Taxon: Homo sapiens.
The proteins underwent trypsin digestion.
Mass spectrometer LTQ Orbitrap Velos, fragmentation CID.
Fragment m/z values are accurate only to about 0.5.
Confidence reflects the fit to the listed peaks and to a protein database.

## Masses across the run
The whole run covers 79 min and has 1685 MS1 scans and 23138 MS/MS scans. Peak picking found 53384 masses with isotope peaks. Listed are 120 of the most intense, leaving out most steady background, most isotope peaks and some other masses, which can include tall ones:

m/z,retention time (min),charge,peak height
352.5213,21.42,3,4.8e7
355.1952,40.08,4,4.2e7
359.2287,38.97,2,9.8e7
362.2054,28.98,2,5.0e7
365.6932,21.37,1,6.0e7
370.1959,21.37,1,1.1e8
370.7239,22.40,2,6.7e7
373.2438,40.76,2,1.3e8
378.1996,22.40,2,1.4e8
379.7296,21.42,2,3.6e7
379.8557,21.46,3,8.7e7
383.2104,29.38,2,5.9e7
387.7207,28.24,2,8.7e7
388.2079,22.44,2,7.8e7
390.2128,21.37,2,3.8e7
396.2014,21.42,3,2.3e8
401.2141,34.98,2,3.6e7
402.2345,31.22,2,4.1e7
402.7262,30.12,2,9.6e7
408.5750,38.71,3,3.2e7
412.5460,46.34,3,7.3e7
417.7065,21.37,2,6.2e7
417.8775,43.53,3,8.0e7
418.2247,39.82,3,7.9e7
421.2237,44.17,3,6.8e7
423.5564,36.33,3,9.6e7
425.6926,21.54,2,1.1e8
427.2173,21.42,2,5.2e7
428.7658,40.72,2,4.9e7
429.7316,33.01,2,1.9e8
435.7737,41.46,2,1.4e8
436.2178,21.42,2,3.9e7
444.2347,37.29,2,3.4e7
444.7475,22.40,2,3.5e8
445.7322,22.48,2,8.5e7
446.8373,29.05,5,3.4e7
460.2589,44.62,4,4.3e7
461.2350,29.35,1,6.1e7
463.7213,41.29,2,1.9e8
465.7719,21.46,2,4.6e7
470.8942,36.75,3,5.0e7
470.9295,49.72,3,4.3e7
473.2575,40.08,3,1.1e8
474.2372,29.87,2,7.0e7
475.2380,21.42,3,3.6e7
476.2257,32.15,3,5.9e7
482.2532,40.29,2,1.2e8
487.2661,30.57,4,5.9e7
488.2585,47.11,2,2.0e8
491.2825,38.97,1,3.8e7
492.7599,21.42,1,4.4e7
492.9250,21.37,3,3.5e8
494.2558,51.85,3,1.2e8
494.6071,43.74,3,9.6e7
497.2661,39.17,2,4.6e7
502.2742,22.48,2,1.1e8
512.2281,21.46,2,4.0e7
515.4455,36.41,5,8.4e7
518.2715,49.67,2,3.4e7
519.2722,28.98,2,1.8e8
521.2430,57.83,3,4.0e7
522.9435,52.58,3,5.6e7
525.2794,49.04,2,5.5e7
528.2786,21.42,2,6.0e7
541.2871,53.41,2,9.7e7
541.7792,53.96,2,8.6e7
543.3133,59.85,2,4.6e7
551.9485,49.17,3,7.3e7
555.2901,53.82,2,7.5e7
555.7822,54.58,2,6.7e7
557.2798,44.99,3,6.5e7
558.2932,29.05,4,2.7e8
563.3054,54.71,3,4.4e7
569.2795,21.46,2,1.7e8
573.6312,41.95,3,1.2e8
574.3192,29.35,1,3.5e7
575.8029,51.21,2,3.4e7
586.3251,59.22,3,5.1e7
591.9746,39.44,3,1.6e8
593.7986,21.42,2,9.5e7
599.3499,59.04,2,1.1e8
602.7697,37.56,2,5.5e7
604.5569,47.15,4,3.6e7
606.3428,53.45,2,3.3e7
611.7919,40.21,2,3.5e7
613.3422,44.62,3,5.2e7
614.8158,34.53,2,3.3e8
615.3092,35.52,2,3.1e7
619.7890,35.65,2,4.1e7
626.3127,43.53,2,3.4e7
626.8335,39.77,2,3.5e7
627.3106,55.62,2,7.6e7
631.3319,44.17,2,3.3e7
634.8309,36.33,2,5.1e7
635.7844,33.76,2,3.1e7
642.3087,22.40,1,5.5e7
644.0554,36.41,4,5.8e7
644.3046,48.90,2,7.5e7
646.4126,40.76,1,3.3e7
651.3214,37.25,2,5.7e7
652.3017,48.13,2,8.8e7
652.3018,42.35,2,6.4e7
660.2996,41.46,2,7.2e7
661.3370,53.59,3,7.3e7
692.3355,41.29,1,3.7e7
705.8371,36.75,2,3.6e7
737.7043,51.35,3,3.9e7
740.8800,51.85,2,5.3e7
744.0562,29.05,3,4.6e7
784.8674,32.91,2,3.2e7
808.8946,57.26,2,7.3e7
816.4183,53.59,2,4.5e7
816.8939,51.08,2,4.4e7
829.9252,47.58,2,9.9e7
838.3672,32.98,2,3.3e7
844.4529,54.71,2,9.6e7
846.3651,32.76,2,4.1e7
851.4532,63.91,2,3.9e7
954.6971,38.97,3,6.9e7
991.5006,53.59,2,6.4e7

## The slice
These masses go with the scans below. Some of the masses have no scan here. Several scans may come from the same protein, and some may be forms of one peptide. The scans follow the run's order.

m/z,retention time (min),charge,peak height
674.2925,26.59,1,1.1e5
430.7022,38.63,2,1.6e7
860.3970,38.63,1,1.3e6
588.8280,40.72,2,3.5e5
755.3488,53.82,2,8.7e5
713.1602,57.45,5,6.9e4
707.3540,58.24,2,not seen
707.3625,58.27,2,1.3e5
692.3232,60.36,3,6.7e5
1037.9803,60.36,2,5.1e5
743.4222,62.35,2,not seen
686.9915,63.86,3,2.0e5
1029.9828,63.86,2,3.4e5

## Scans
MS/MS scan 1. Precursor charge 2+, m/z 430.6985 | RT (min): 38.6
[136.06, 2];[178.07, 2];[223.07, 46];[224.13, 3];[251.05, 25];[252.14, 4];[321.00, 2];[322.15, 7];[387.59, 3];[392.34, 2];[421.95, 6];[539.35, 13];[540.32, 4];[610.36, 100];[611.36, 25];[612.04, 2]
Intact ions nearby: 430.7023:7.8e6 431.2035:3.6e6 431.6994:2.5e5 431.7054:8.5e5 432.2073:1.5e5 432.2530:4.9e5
Best match: YSANFMK, 90%
Protein: Zinc finger protein 548 (ZNF548, Q8NEK5)
Ion assignments:
[136.06, 2] unassigned;[178.07, 2] unassigned;[223.07, 46] a(2);[224.13, 3] unassigned;[251.05, 25] b(2);[252.14, 4] unassigned;[321.00, 2] unassigned;[322.15, 7] b(3);[387.59, 3] unassigned;[392.34, 2] unassigned;[421.95, 6] precursor-H2O^2;[539.35, 13] y(4);[540.32, 4] y(4) iso1;[610.36, 100] y(5);[611.36, 25] y(5) iso1;[612.04, 2] unassigned

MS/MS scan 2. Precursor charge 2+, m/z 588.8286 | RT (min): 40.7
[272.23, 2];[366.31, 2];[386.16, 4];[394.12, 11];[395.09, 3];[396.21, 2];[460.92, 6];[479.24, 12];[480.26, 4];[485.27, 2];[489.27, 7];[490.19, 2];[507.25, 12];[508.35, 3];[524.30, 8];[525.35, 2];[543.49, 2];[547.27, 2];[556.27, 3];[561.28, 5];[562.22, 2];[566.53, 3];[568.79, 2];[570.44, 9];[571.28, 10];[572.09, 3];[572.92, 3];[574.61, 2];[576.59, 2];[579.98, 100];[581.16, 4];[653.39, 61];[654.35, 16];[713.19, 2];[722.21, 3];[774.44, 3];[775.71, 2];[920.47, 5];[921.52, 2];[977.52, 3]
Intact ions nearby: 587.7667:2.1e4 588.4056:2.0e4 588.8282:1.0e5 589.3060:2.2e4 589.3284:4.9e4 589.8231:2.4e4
Best match: QAGPGLPAVNPR, 99%
Protein: Zinc finger and SCAN domain-containing protein 25 (ZSCAN25, Q6NSZ9)
Ion assignments:
[272.23, 2] unassigned;[366.31, 2] unassigned;[386.16, 4] y(3);[394.12, 11] b(5)-NH3;[395.09, 3] b(5)-NH3 iso1;[396.21, 2] unassigned;[460.92, 6] y(9)^2;[479.24, 12] unassigned;[480.26, 4] unassigned;[485.27, 2] y(4);[489.27, 7] y(10)^2;[490.19, 2] unassigned;[507.25, 12] b(6)-NH3;[508.35, 3] b(6)-NH3 iso1;[524.30, 8] b(6);[525.35, 2] b(6) iso1;[543.49, 2] unassigned;[547.27, 2] unassigned;[556.27, 3] y(5);[561.28, 5] unassigned;[562.22, 2] unassigned;[566.53, 3] unassigned;[568.79, 2] unassigned;[570.44, 9] unassigned;[571.28, 10] unassigned;[572.09, 3] unassigned;[572.92, 3] unassigned;[574.61, 2] unassigned;[576.59, 2] unassigned;[579.98, 100] precursor-H2O^2;[581.16, 4] unassigned;[653.39, 61] y(6);[654.35, 16] y(6) iso1;[713.19, 2] unassigned;[722.21, 3] unassigned;[774.44, 3] b(9)-NH3;[775.71, 2] unassigned;[920.47, 5] y(9);[921.52, 2] y(9) iso1;[977.52, 3] y(10)

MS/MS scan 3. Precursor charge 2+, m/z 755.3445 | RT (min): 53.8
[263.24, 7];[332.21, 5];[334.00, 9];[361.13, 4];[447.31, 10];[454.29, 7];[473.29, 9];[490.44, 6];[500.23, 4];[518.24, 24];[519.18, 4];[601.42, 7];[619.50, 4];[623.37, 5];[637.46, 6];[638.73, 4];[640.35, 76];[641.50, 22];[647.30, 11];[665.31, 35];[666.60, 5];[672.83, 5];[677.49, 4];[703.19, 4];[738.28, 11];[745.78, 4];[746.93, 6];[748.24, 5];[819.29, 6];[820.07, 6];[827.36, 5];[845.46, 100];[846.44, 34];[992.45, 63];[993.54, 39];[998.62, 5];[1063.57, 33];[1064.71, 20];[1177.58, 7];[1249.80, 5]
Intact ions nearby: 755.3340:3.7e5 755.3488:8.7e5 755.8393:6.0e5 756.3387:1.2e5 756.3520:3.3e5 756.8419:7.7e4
Best match: DM[+15.9949]ALAFPEEEWR, 90%
Protein: Zinc finger and SCAN domain-containing protein 25 (ZSCAN25, Q6NSZ9)
Ion assignments:
[263.24, 7] b(2);[332.21, 5] unassigned;[334.00, 9] b(3);[361.13, 4] y(2);[447.31, 10] b(4);[454.29, 7] unassigned;[473.29, 9] y(3)-NH3;[490.44, 6] unassigned;[500.23, 4] b(5)-H2O;[518.24, 24] b(5);[519.18, 4] b(5) iso1;[601.42, 7] y(4)-H2O;[619.50, 4] y(4);[623.37, 5] unassigned;[637.46, 6] a(6);[638.73, 4] unassigned;[640.35, 76] unassigned;[641.50, 22] unassigned;[647.30, 11] b(6)-H2O;[665.31, 35] b(6);[666.60, 5] unassigned;[672.83, 5] unassigned;[677.49, 4] unassigned;[703.19, 4] unassigned;[738.28, 11] unassigned;[745.78, 4] unassigned;[746.93, 6] unassigned;[748.24, 5] y(5);[819.29, 6] unassigned;[820.07, 6] unassigned;[827.36, 5] y(6)-H2O;[845.46, 100] y(6);[846.44, 34] y(6) iso1;[992.45, 63] y(7);[993.54, 39] y(7) iso1;[998.62, 5] unassigned;[1063.57, 33] y(8);[1064.71, 20] y(8) iso1;[1177.58, 7] unassigned;[1249.80, 5] unassigned

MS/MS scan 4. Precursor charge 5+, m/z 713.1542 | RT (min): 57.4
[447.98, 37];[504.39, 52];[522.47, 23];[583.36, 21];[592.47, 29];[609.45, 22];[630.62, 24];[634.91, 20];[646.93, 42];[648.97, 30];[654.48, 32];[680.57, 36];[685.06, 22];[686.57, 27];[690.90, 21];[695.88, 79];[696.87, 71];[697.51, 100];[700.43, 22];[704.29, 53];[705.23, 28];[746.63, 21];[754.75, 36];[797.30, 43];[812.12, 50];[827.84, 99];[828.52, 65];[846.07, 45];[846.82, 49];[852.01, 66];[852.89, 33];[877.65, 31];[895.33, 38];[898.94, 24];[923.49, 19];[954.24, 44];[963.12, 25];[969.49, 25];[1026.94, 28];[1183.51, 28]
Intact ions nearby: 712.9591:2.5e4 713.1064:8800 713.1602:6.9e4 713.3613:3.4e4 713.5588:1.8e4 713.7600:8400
Best match: RPHDYQPLPGMSEN[+0.9840]PSVYVPGVVSTVVPDSAHK isolated at M+1, 90%
Protein: Splicing factor U2AF 65 kDa subunit (U2AF2, P26368)
Ion assignments:
[447.98, 37] b(7)^2;[504.39, 52] b(8)^2;[522.47, 23] unassigned;[583.36, 21] unassigned;[592.47, 29] unassigned;[609.45, 22] unassigned;[630.62, 24] unassigned;[634.91, 20] unassigned;[646.93, 42] b(11)^2 or y(19)^3;[648.97, 30] unassigned;[654.48, 32] y(6);[680.57, 36] unassigned;[685.06, 22] unassigned;[686.57, 27] unassigned;[690.90, 21] unassigned;[695.88, 79] unassigned;[696.87, 71] unassigned;[697.51, 100] unassigned;[700.43, 22] unassigned;[704.29, 53] unassigned;[705.23, 28] unassigned;[746.63, 21] y(15)^2;[754.75, 36] unassigned;[797.30, 43] b(6);[812.12, 50] unassigned;[827.84, 99] y(16)^2;[828.52, 65] unassigned;[846.07, 45] unassigned;[846.82, 49] unassigned;[852.01, 66] unassigned;[852.89, 33] unassigned;[877.65, 31] y(17)^2;[895.33, 38] unassigned;[898.94, 24] unassigned;[923.49, 19] unassigned;[954.24, 44] b(17)^2;[963.12, 25] unassigned;[969.49, 25] y(19)^2;[1026.94, 28] unassigned;[1183.51, 28] unassigned

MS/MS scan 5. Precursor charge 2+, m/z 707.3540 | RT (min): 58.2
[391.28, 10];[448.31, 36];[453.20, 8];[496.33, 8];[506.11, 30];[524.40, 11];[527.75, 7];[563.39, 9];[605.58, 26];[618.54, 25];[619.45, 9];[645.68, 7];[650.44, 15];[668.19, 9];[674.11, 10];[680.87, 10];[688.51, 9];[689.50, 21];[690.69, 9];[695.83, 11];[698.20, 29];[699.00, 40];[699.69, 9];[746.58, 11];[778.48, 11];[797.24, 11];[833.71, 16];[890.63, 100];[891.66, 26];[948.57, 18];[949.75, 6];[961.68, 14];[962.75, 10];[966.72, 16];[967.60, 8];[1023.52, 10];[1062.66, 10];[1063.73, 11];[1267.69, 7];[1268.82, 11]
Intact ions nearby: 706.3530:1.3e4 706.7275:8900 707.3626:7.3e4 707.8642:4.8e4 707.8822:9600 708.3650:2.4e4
Best match: GFFTAGSQGLGPFK, 99%
Protein: Zinc finger and SCAN domain-containing protein 25 (ZSCAN25, Q6NSZ9)
Ion assignments:
[391.28, 10] y(3);[448.31, 36] y(4);[453.20, 8] b(4);[496.33, 8] a(5);[506.11, 30] unassigned;[524.40, 11] b(5);[527.75, 7] unassigned;[563.39, 9] b(6)-H2O;[605.58, 26] y(12)^2;[618.54, 25] y(6);[619.45, 9] y(6) iso1;[645.68, 7] unassigned;[650.44, 15] b(7)-H2O;[668.19, 9] unassigned;[674.11, 10] unassigned;[680.87, 10] unassigned;[688.51, 9] unassigned;[689.50, 21] unassigned;[690.69, 9] unassigned;[695.83, 11] unassigned;[698.20, 29] unassigned;[699.00, 40] unassigned;[699.69, 9] unassigned;[746.58, 11] y(7);[778.48, 11] b(8)-H2O;[797.24, 11] unassigned;[833.71, 16] y(8);[890.63, 100] y(9);[891.66, 26] y(9) iso1;[948.57, 18] b(10)-H2O;[949.75, 6] b(10)-H2O iso1;[961.68, 14] y(10);[962.75, 10] y(10) iso1;[966.72, 16] b(10);[967.60, 8] b(10) iso1;[1023.52, 10] b(11);[1062.66, 10] y(11);[1063.73, 11] unassigned;[1267.69, 7] b(13);[1268.82, 11] unassigned

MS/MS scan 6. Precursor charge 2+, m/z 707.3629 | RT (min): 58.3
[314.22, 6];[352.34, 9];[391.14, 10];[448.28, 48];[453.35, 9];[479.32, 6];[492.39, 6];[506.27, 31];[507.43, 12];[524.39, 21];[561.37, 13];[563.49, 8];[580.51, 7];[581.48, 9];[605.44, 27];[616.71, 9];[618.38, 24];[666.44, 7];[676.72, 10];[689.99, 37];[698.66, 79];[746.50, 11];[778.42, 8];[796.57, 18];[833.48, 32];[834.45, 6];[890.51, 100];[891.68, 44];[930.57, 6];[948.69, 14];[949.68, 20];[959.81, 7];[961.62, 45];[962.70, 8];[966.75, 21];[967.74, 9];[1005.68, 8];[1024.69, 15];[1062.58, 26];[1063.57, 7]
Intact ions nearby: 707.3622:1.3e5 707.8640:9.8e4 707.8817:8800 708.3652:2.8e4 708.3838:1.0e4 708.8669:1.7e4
The same precursor as scan 5 and at about the same time. Shared peaks include scan 5's y(4), y(6), y(7), y(8), y(9), y(10), y(11) and y(12)^2.
Best match: GFFTAGSQGLGPFK, 99%
Protein: Zinc finger and SCAN domain-containing protein 25 (ZSCAN25, Q6NSZ9)
Ion assignments:
[314.22, 6] unassigned;[352.34, 9] b(3);[391.14, 10] y(3);[448.28, 48] y(4);[453.35, 9] b(4);[479.32, 6] unassigned;[492.39, 6] unassigned;[506.27, 31] b(5)-H2O;[507.43, 12] b(5)-H2O iso1;[524.39, 21] b(5);[561.37, 13] y(5);[563.49, 8] b(6)-H2O;[580.51, 7] unassigned;[581.48, 9] b(6);[605.44, 27] y(12)^2;[616.71, 9] unassigned;[618.38, 24] y(6);[666.44, 7] unassigned;[676.72, 10] unassigned;[689.99, 37] unassigned;[698.66, 79] precursor-H2O^2;[746.50, 11] y(7);[778.42, 8] b(8)-H2O;[796.57, 18] b(8);[833.48, 32] y(8);[834.45, 6] y(8) iso1;[890.51, 100] y(9);[891.68, 44] y(9) iso1;[930.57, 6] unassigned;[948.69, 14] unassigned;[949.68, 20] unassigned;[959.81, 7] unassigned;[961.62, 45] y(10);[962.70, 8] y(10) iso1;[966.75, 21] unassigned;[967.74, 9] unassigned;[1005.68, 8] b(11)-H2O;[1024.69, 15] unassigned;[1062.58, 26] y(11);[1063.57, 7] y(11) iso1

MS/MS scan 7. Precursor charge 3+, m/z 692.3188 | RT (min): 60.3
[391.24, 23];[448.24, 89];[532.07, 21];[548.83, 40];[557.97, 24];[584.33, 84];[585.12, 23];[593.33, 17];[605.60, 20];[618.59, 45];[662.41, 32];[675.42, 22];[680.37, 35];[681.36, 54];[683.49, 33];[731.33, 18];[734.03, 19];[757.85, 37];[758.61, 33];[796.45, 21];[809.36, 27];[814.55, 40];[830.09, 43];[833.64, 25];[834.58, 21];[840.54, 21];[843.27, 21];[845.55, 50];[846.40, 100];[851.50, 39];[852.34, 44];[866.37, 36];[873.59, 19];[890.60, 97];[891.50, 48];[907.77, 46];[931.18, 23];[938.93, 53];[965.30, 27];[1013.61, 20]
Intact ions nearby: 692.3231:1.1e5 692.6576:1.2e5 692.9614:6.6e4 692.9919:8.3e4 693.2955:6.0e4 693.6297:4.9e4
Compared with scan 6, this peptide measures about 661.22 Da heavier. Shared peaks include that scan's y(3), y(4), y(6), y(8), y(9) and y(12)^2. Moved by the same mass: scan 6's b(3) to 1013.61 (b(9) here).
Best match: DQEM[+15.9949]AAGFFTAGSQGLGPFK, 90%
Protein: Zinc finger and SCAN domain-containing protein 25 (ZSCAN25, Q6NSZ9)
Ion assignments:
[391.24, 23] y(3);[448.24, 89] y(4);[532.07, 21] y(11)^2;[548.83, 40] unassigned;[557.97, 24] b(10)^2;[584.33, 84] unassigned;[585.12, 23] unassigned;[593.33, 17] b(11)^2;[605.60, 20] y(12)^2;[618.59, 45] y(6);[662.41, 32] b(6);[675.42, 22] unassigned;[680.37, 35] unassigned;[681.36, 54] unassigned;[683.49, 33] unassigned;[731.33, 18] unassigned;[734.03, 19] y(15)-H2O^2;[757.85, 37] b(15)^2;[758.61, 33] unassigned;[796.45, 21] unassigned;[809.36, 27] unassigned;[814.55, 40] b(16)^2;[830.09, 43] unassigned;[833.64, 25] y(8);[834.58, 21] unassigned;[840.54, 21] unassigned;[843.27, 21] b(17)^2 or y(17)-H2O^2;[845.55, 50] unassigned;[846.40, 100] unassigned;[851.50, 39] unassigned;[852.34, 44] y(17)^2;[866.37, 36] b(8);[873.59, 19] y(9)-NH3;[890.60, 97] y(9);[891.50, 48] unassigned;[907.77, 46] unassigned;[931.18, 23] unassigned;[938.93, 53] unassigned;[965.30, 27] b(19)^2;[1013.61, 20] b(9)

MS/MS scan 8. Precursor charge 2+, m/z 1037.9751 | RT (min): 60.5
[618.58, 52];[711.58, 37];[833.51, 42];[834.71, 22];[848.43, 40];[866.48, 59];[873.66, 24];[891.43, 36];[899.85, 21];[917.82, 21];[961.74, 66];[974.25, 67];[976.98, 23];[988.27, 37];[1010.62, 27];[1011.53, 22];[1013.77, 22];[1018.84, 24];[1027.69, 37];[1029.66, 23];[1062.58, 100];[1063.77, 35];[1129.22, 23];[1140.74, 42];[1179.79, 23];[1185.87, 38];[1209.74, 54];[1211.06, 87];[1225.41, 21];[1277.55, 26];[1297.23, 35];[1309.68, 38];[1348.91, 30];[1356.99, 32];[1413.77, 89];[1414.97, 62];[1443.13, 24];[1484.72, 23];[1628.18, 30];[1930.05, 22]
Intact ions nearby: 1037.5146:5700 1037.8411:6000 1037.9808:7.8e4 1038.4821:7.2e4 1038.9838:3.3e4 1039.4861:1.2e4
The same neutral mass as scan 7, at another charge and at about the same time. The peaks in common include scan 7's b(8), b(9), y(6) and y(8).
Best match: DQEM[+15.9949]AAGFFTAGSQGLGPFK, 99%
Protein: Zinc finger and SCAN domain-containing protein 25 (ZSCAN25, Q6NSZ9)
Ion assignments:
[618.58, 52] y(6);[711.58, 37] unassigned;[833.51, 42] y(8);[834.71, 22] unassigned;[848.43, 40] b(8)-H2O;[866.48, 59] b(8);[873.66, 24] y(9)-NH3;[891.43, 36] unassigned;[899.85, 21] unassigned;[917.82, 21] unassigned;[961.74, 66] y(10);[974.25, 67] unassigned;[976.98, 23] unassigned;[988.27, 37] unassigned;[1010.62, 27] unassigned;[1011.53, 22] unassigned;[1013.77, 22] b(9);[1018.84, 24] unassigned;[1027.69, 37] unassigned;[1029.66, 23] unassigned;[1062.58, 100] y(11);[1063.77, 35] y(11) iso1;[1129.22, 23] unassigned;[1140.74, 42] unassigned;[1179.79, 23] unassigned;[1185.87, 38] b(11);[1209.74, 54] y(12);[1211.06, 87] unassigned;[1225.41, 21] unassigned;[1277.55, 26] unassigned;[1297.23, 35] unassigned;[1309.68, 38] unassigned;[1348.91, 30] unassigned;[1356.99, 32] y(13);[1413.77, 89] y(14);[1414.97, 62] unassigned;[1443.13, 24] unassigned;[1484.72, 23] y(15);[1628.18, 30] unassigned;[1930.05, 22] unassigned

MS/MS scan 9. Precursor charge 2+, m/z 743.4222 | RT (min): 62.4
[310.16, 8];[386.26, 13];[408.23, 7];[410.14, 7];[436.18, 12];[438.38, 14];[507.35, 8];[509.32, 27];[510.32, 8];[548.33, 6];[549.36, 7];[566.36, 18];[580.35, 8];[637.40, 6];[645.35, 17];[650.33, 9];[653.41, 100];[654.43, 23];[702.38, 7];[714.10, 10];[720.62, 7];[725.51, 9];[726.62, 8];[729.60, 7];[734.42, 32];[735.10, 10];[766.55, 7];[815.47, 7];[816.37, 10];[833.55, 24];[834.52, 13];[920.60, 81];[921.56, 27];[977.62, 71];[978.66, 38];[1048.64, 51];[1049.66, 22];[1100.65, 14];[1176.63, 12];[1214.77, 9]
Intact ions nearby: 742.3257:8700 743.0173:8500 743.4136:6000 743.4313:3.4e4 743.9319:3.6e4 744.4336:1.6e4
Against scan 2, the neutral mass is about 309.19 Da heavier. Shared peaks include scan 2's y(3), y(6), y(9) and y(10). Shifted by that mass: scan 2's b(6) to 833.55 (b(9) here).
Best match: PVLQAGPGLPAVNPR, 99%
Protein: Zinc finger and SCAN domain-containing protein 25 (ZSCAN25, Q6NSZ9)
Ion assignments:
[310.16, 8] b(3);[386.26, 13] y(3);[408.23, 7] unassigned;[410.14, 7] unassigned;[436.18, 12] unassigned;[438.38, 14] b(4);[507.35, 8] unassigned;[509.32, 27] b(5);[510.32, 8] b(5) iso1;[548.33, 6] b(6)-H2O;[549.36, 7] b(6)-NH3;[566.36, 18] b(6);[580.35, 8] unassigned;[637.40, 6] unassigned;[645.35, 17] b(7)-H2O or y(13)^2;[650.33, 9] unassigned;[653.41, 100] y(6);[654.43, 23] y(6) iso1;[702.38, 7] b(8)-H2O;[714.10, 10] unassigned;[720.62, 7] b(8);[725.51, 9] unassigned;[726.62, 8] unassigned;[729.60, 7] unassigned;[734.42, 32] precursor-H2O^2;[735.10, 10] unassigned;[766.55, 7] y(7);[815.47, 7] b(9)-H2O;[816.37, 10] unassigned;[833.55, 24] b(9);[834.52, 13] b(9) iso1;[920.60, 81] y(9);[921.56, 27] y(9) iso1;[977.62, 71] y(10);[978.66, 38] y(10) iso1;[1048.64, 51] y(11);[1049.66, 22] y(11) iso1;[1100.65, 14] b(12);[1176.63, 12] y(12);[1214.77, 9] b(13)

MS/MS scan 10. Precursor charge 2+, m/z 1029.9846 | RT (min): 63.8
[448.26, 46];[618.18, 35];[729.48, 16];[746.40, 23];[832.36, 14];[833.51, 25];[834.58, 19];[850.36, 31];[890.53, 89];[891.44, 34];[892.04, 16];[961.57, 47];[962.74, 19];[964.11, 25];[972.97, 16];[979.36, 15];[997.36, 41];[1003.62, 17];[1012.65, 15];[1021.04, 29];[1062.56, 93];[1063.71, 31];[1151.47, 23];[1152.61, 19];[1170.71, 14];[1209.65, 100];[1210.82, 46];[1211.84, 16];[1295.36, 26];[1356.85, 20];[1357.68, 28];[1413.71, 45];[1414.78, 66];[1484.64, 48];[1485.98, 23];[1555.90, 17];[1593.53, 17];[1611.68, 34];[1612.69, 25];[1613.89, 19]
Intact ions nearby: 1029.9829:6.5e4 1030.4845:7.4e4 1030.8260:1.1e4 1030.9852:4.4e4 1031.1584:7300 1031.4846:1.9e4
Relative to scan 7, the neutral mass is about 15.98 Da lighter. The peaks in common include that scan's y(4), y(8) and y(9). Moved by the same mass: scan 7's b(8) to 850.36, b(9) to 997.36.
Best match: DQEMAAGFFTAGSQGLGPFK, 99%
Protein: Zinc finger and SCAN domain-containing protein 25 (ZSCAN25, Q6NSZ9)
Ion assignments:
[448.26, 46] y(4);[618.18, 35] y(6) or a(6);[729.48, 16] y(7)-NH3;[746.40, 23] y(7);[832.36, 14] b(8)-H2O;[833.51, 25] y(8);[834.58, 19] unassigned;[850.36, 31] b(8);[890.53, 89] y(9);[891.44, 34] y(9) iso1;[892.04, 16] unassigned;[961.57, 47] y(10);[962.74, 19] y(10) iso1;[964.11, 25] unassigned;[972.97, 16] y(19)^2;[979.36, 15] b(9)-H2O;[997.36, 41] b(9);[1003.62, 17] unassigned;[1012.65, 15] unassigned;[1021.04, 29] precursor-H2O^2;[1062.56, 93] y(11);[1063.71, 31] y(11) iso1;[1151.47, 23] b(11)-H2O;[1152.61, 19] b(11)-H2O iso1;[1170.71, 14] unassigned;[1209.65, 100] y(12);[1210.82, 46] y(12) iso1;[1211.84, 16] unassigned;[1295.36, 26] unassigned;[1356.85, 20] y(13);[1357.68, 28] unassigned;[1413.71, 45] y(14);[1414.78, 66] unassigned;[1484.64, 48] y(15);[1485.98, 23] unassigned;[1555.90, 17] y(16);[1593.53, 17] unassigned;[1611.68, 34] b(16);[1612.69, 25] b(16) iso1;[1613.89, 19] unassigned

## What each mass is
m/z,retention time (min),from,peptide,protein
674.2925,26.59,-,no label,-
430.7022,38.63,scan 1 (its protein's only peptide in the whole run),YSANFMK,ZNF548 (rests on one peptide)
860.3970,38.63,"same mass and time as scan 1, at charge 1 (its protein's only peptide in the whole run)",YSANFMK,ZNF548 (rests on one peptide)
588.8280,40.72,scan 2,QAGPGLPAVNPR,ZSCAN25
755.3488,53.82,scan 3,DM[+15.9949]ALAFPEEEWR,ZSCAN25
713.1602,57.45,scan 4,RPHDYQPLPGMSEN[+0.9840]PSVYVPGVVSTVVPDSAHK isolated at M+1,U2AF2
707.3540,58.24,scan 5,GFFTAGSQGLGPFK,ZSCAN25
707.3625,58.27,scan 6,GFFTAGSQGLGPFK,ZSCAN25
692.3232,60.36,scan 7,DQEM[+15.9949]AAGFFTAGSQGLGPFK,ZSCAN25
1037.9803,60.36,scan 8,DQEM[+15.9949]AAGFFTAGSQGLGPFK,ZSCAN25
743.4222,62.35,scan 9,PVLQAGPGLPAVNPR,ZSCAN25
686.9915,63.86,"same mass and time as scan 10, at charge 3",DQEMAAGFFTAGSQGLGPFK,ZSCAN25
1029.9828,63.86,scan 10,DQEMAAGFFTAGSQGLGPFK,ZSCAN25

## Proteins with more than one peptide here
- Scans 2, 3, 5, 6, 7, 8, 9 and 10: 5 peptides of Zinc finger and SCAN domain-containing protein 25 (ZSCAN25, Q6NSZ9). These scans cover residues 199-245 of its 544 residues.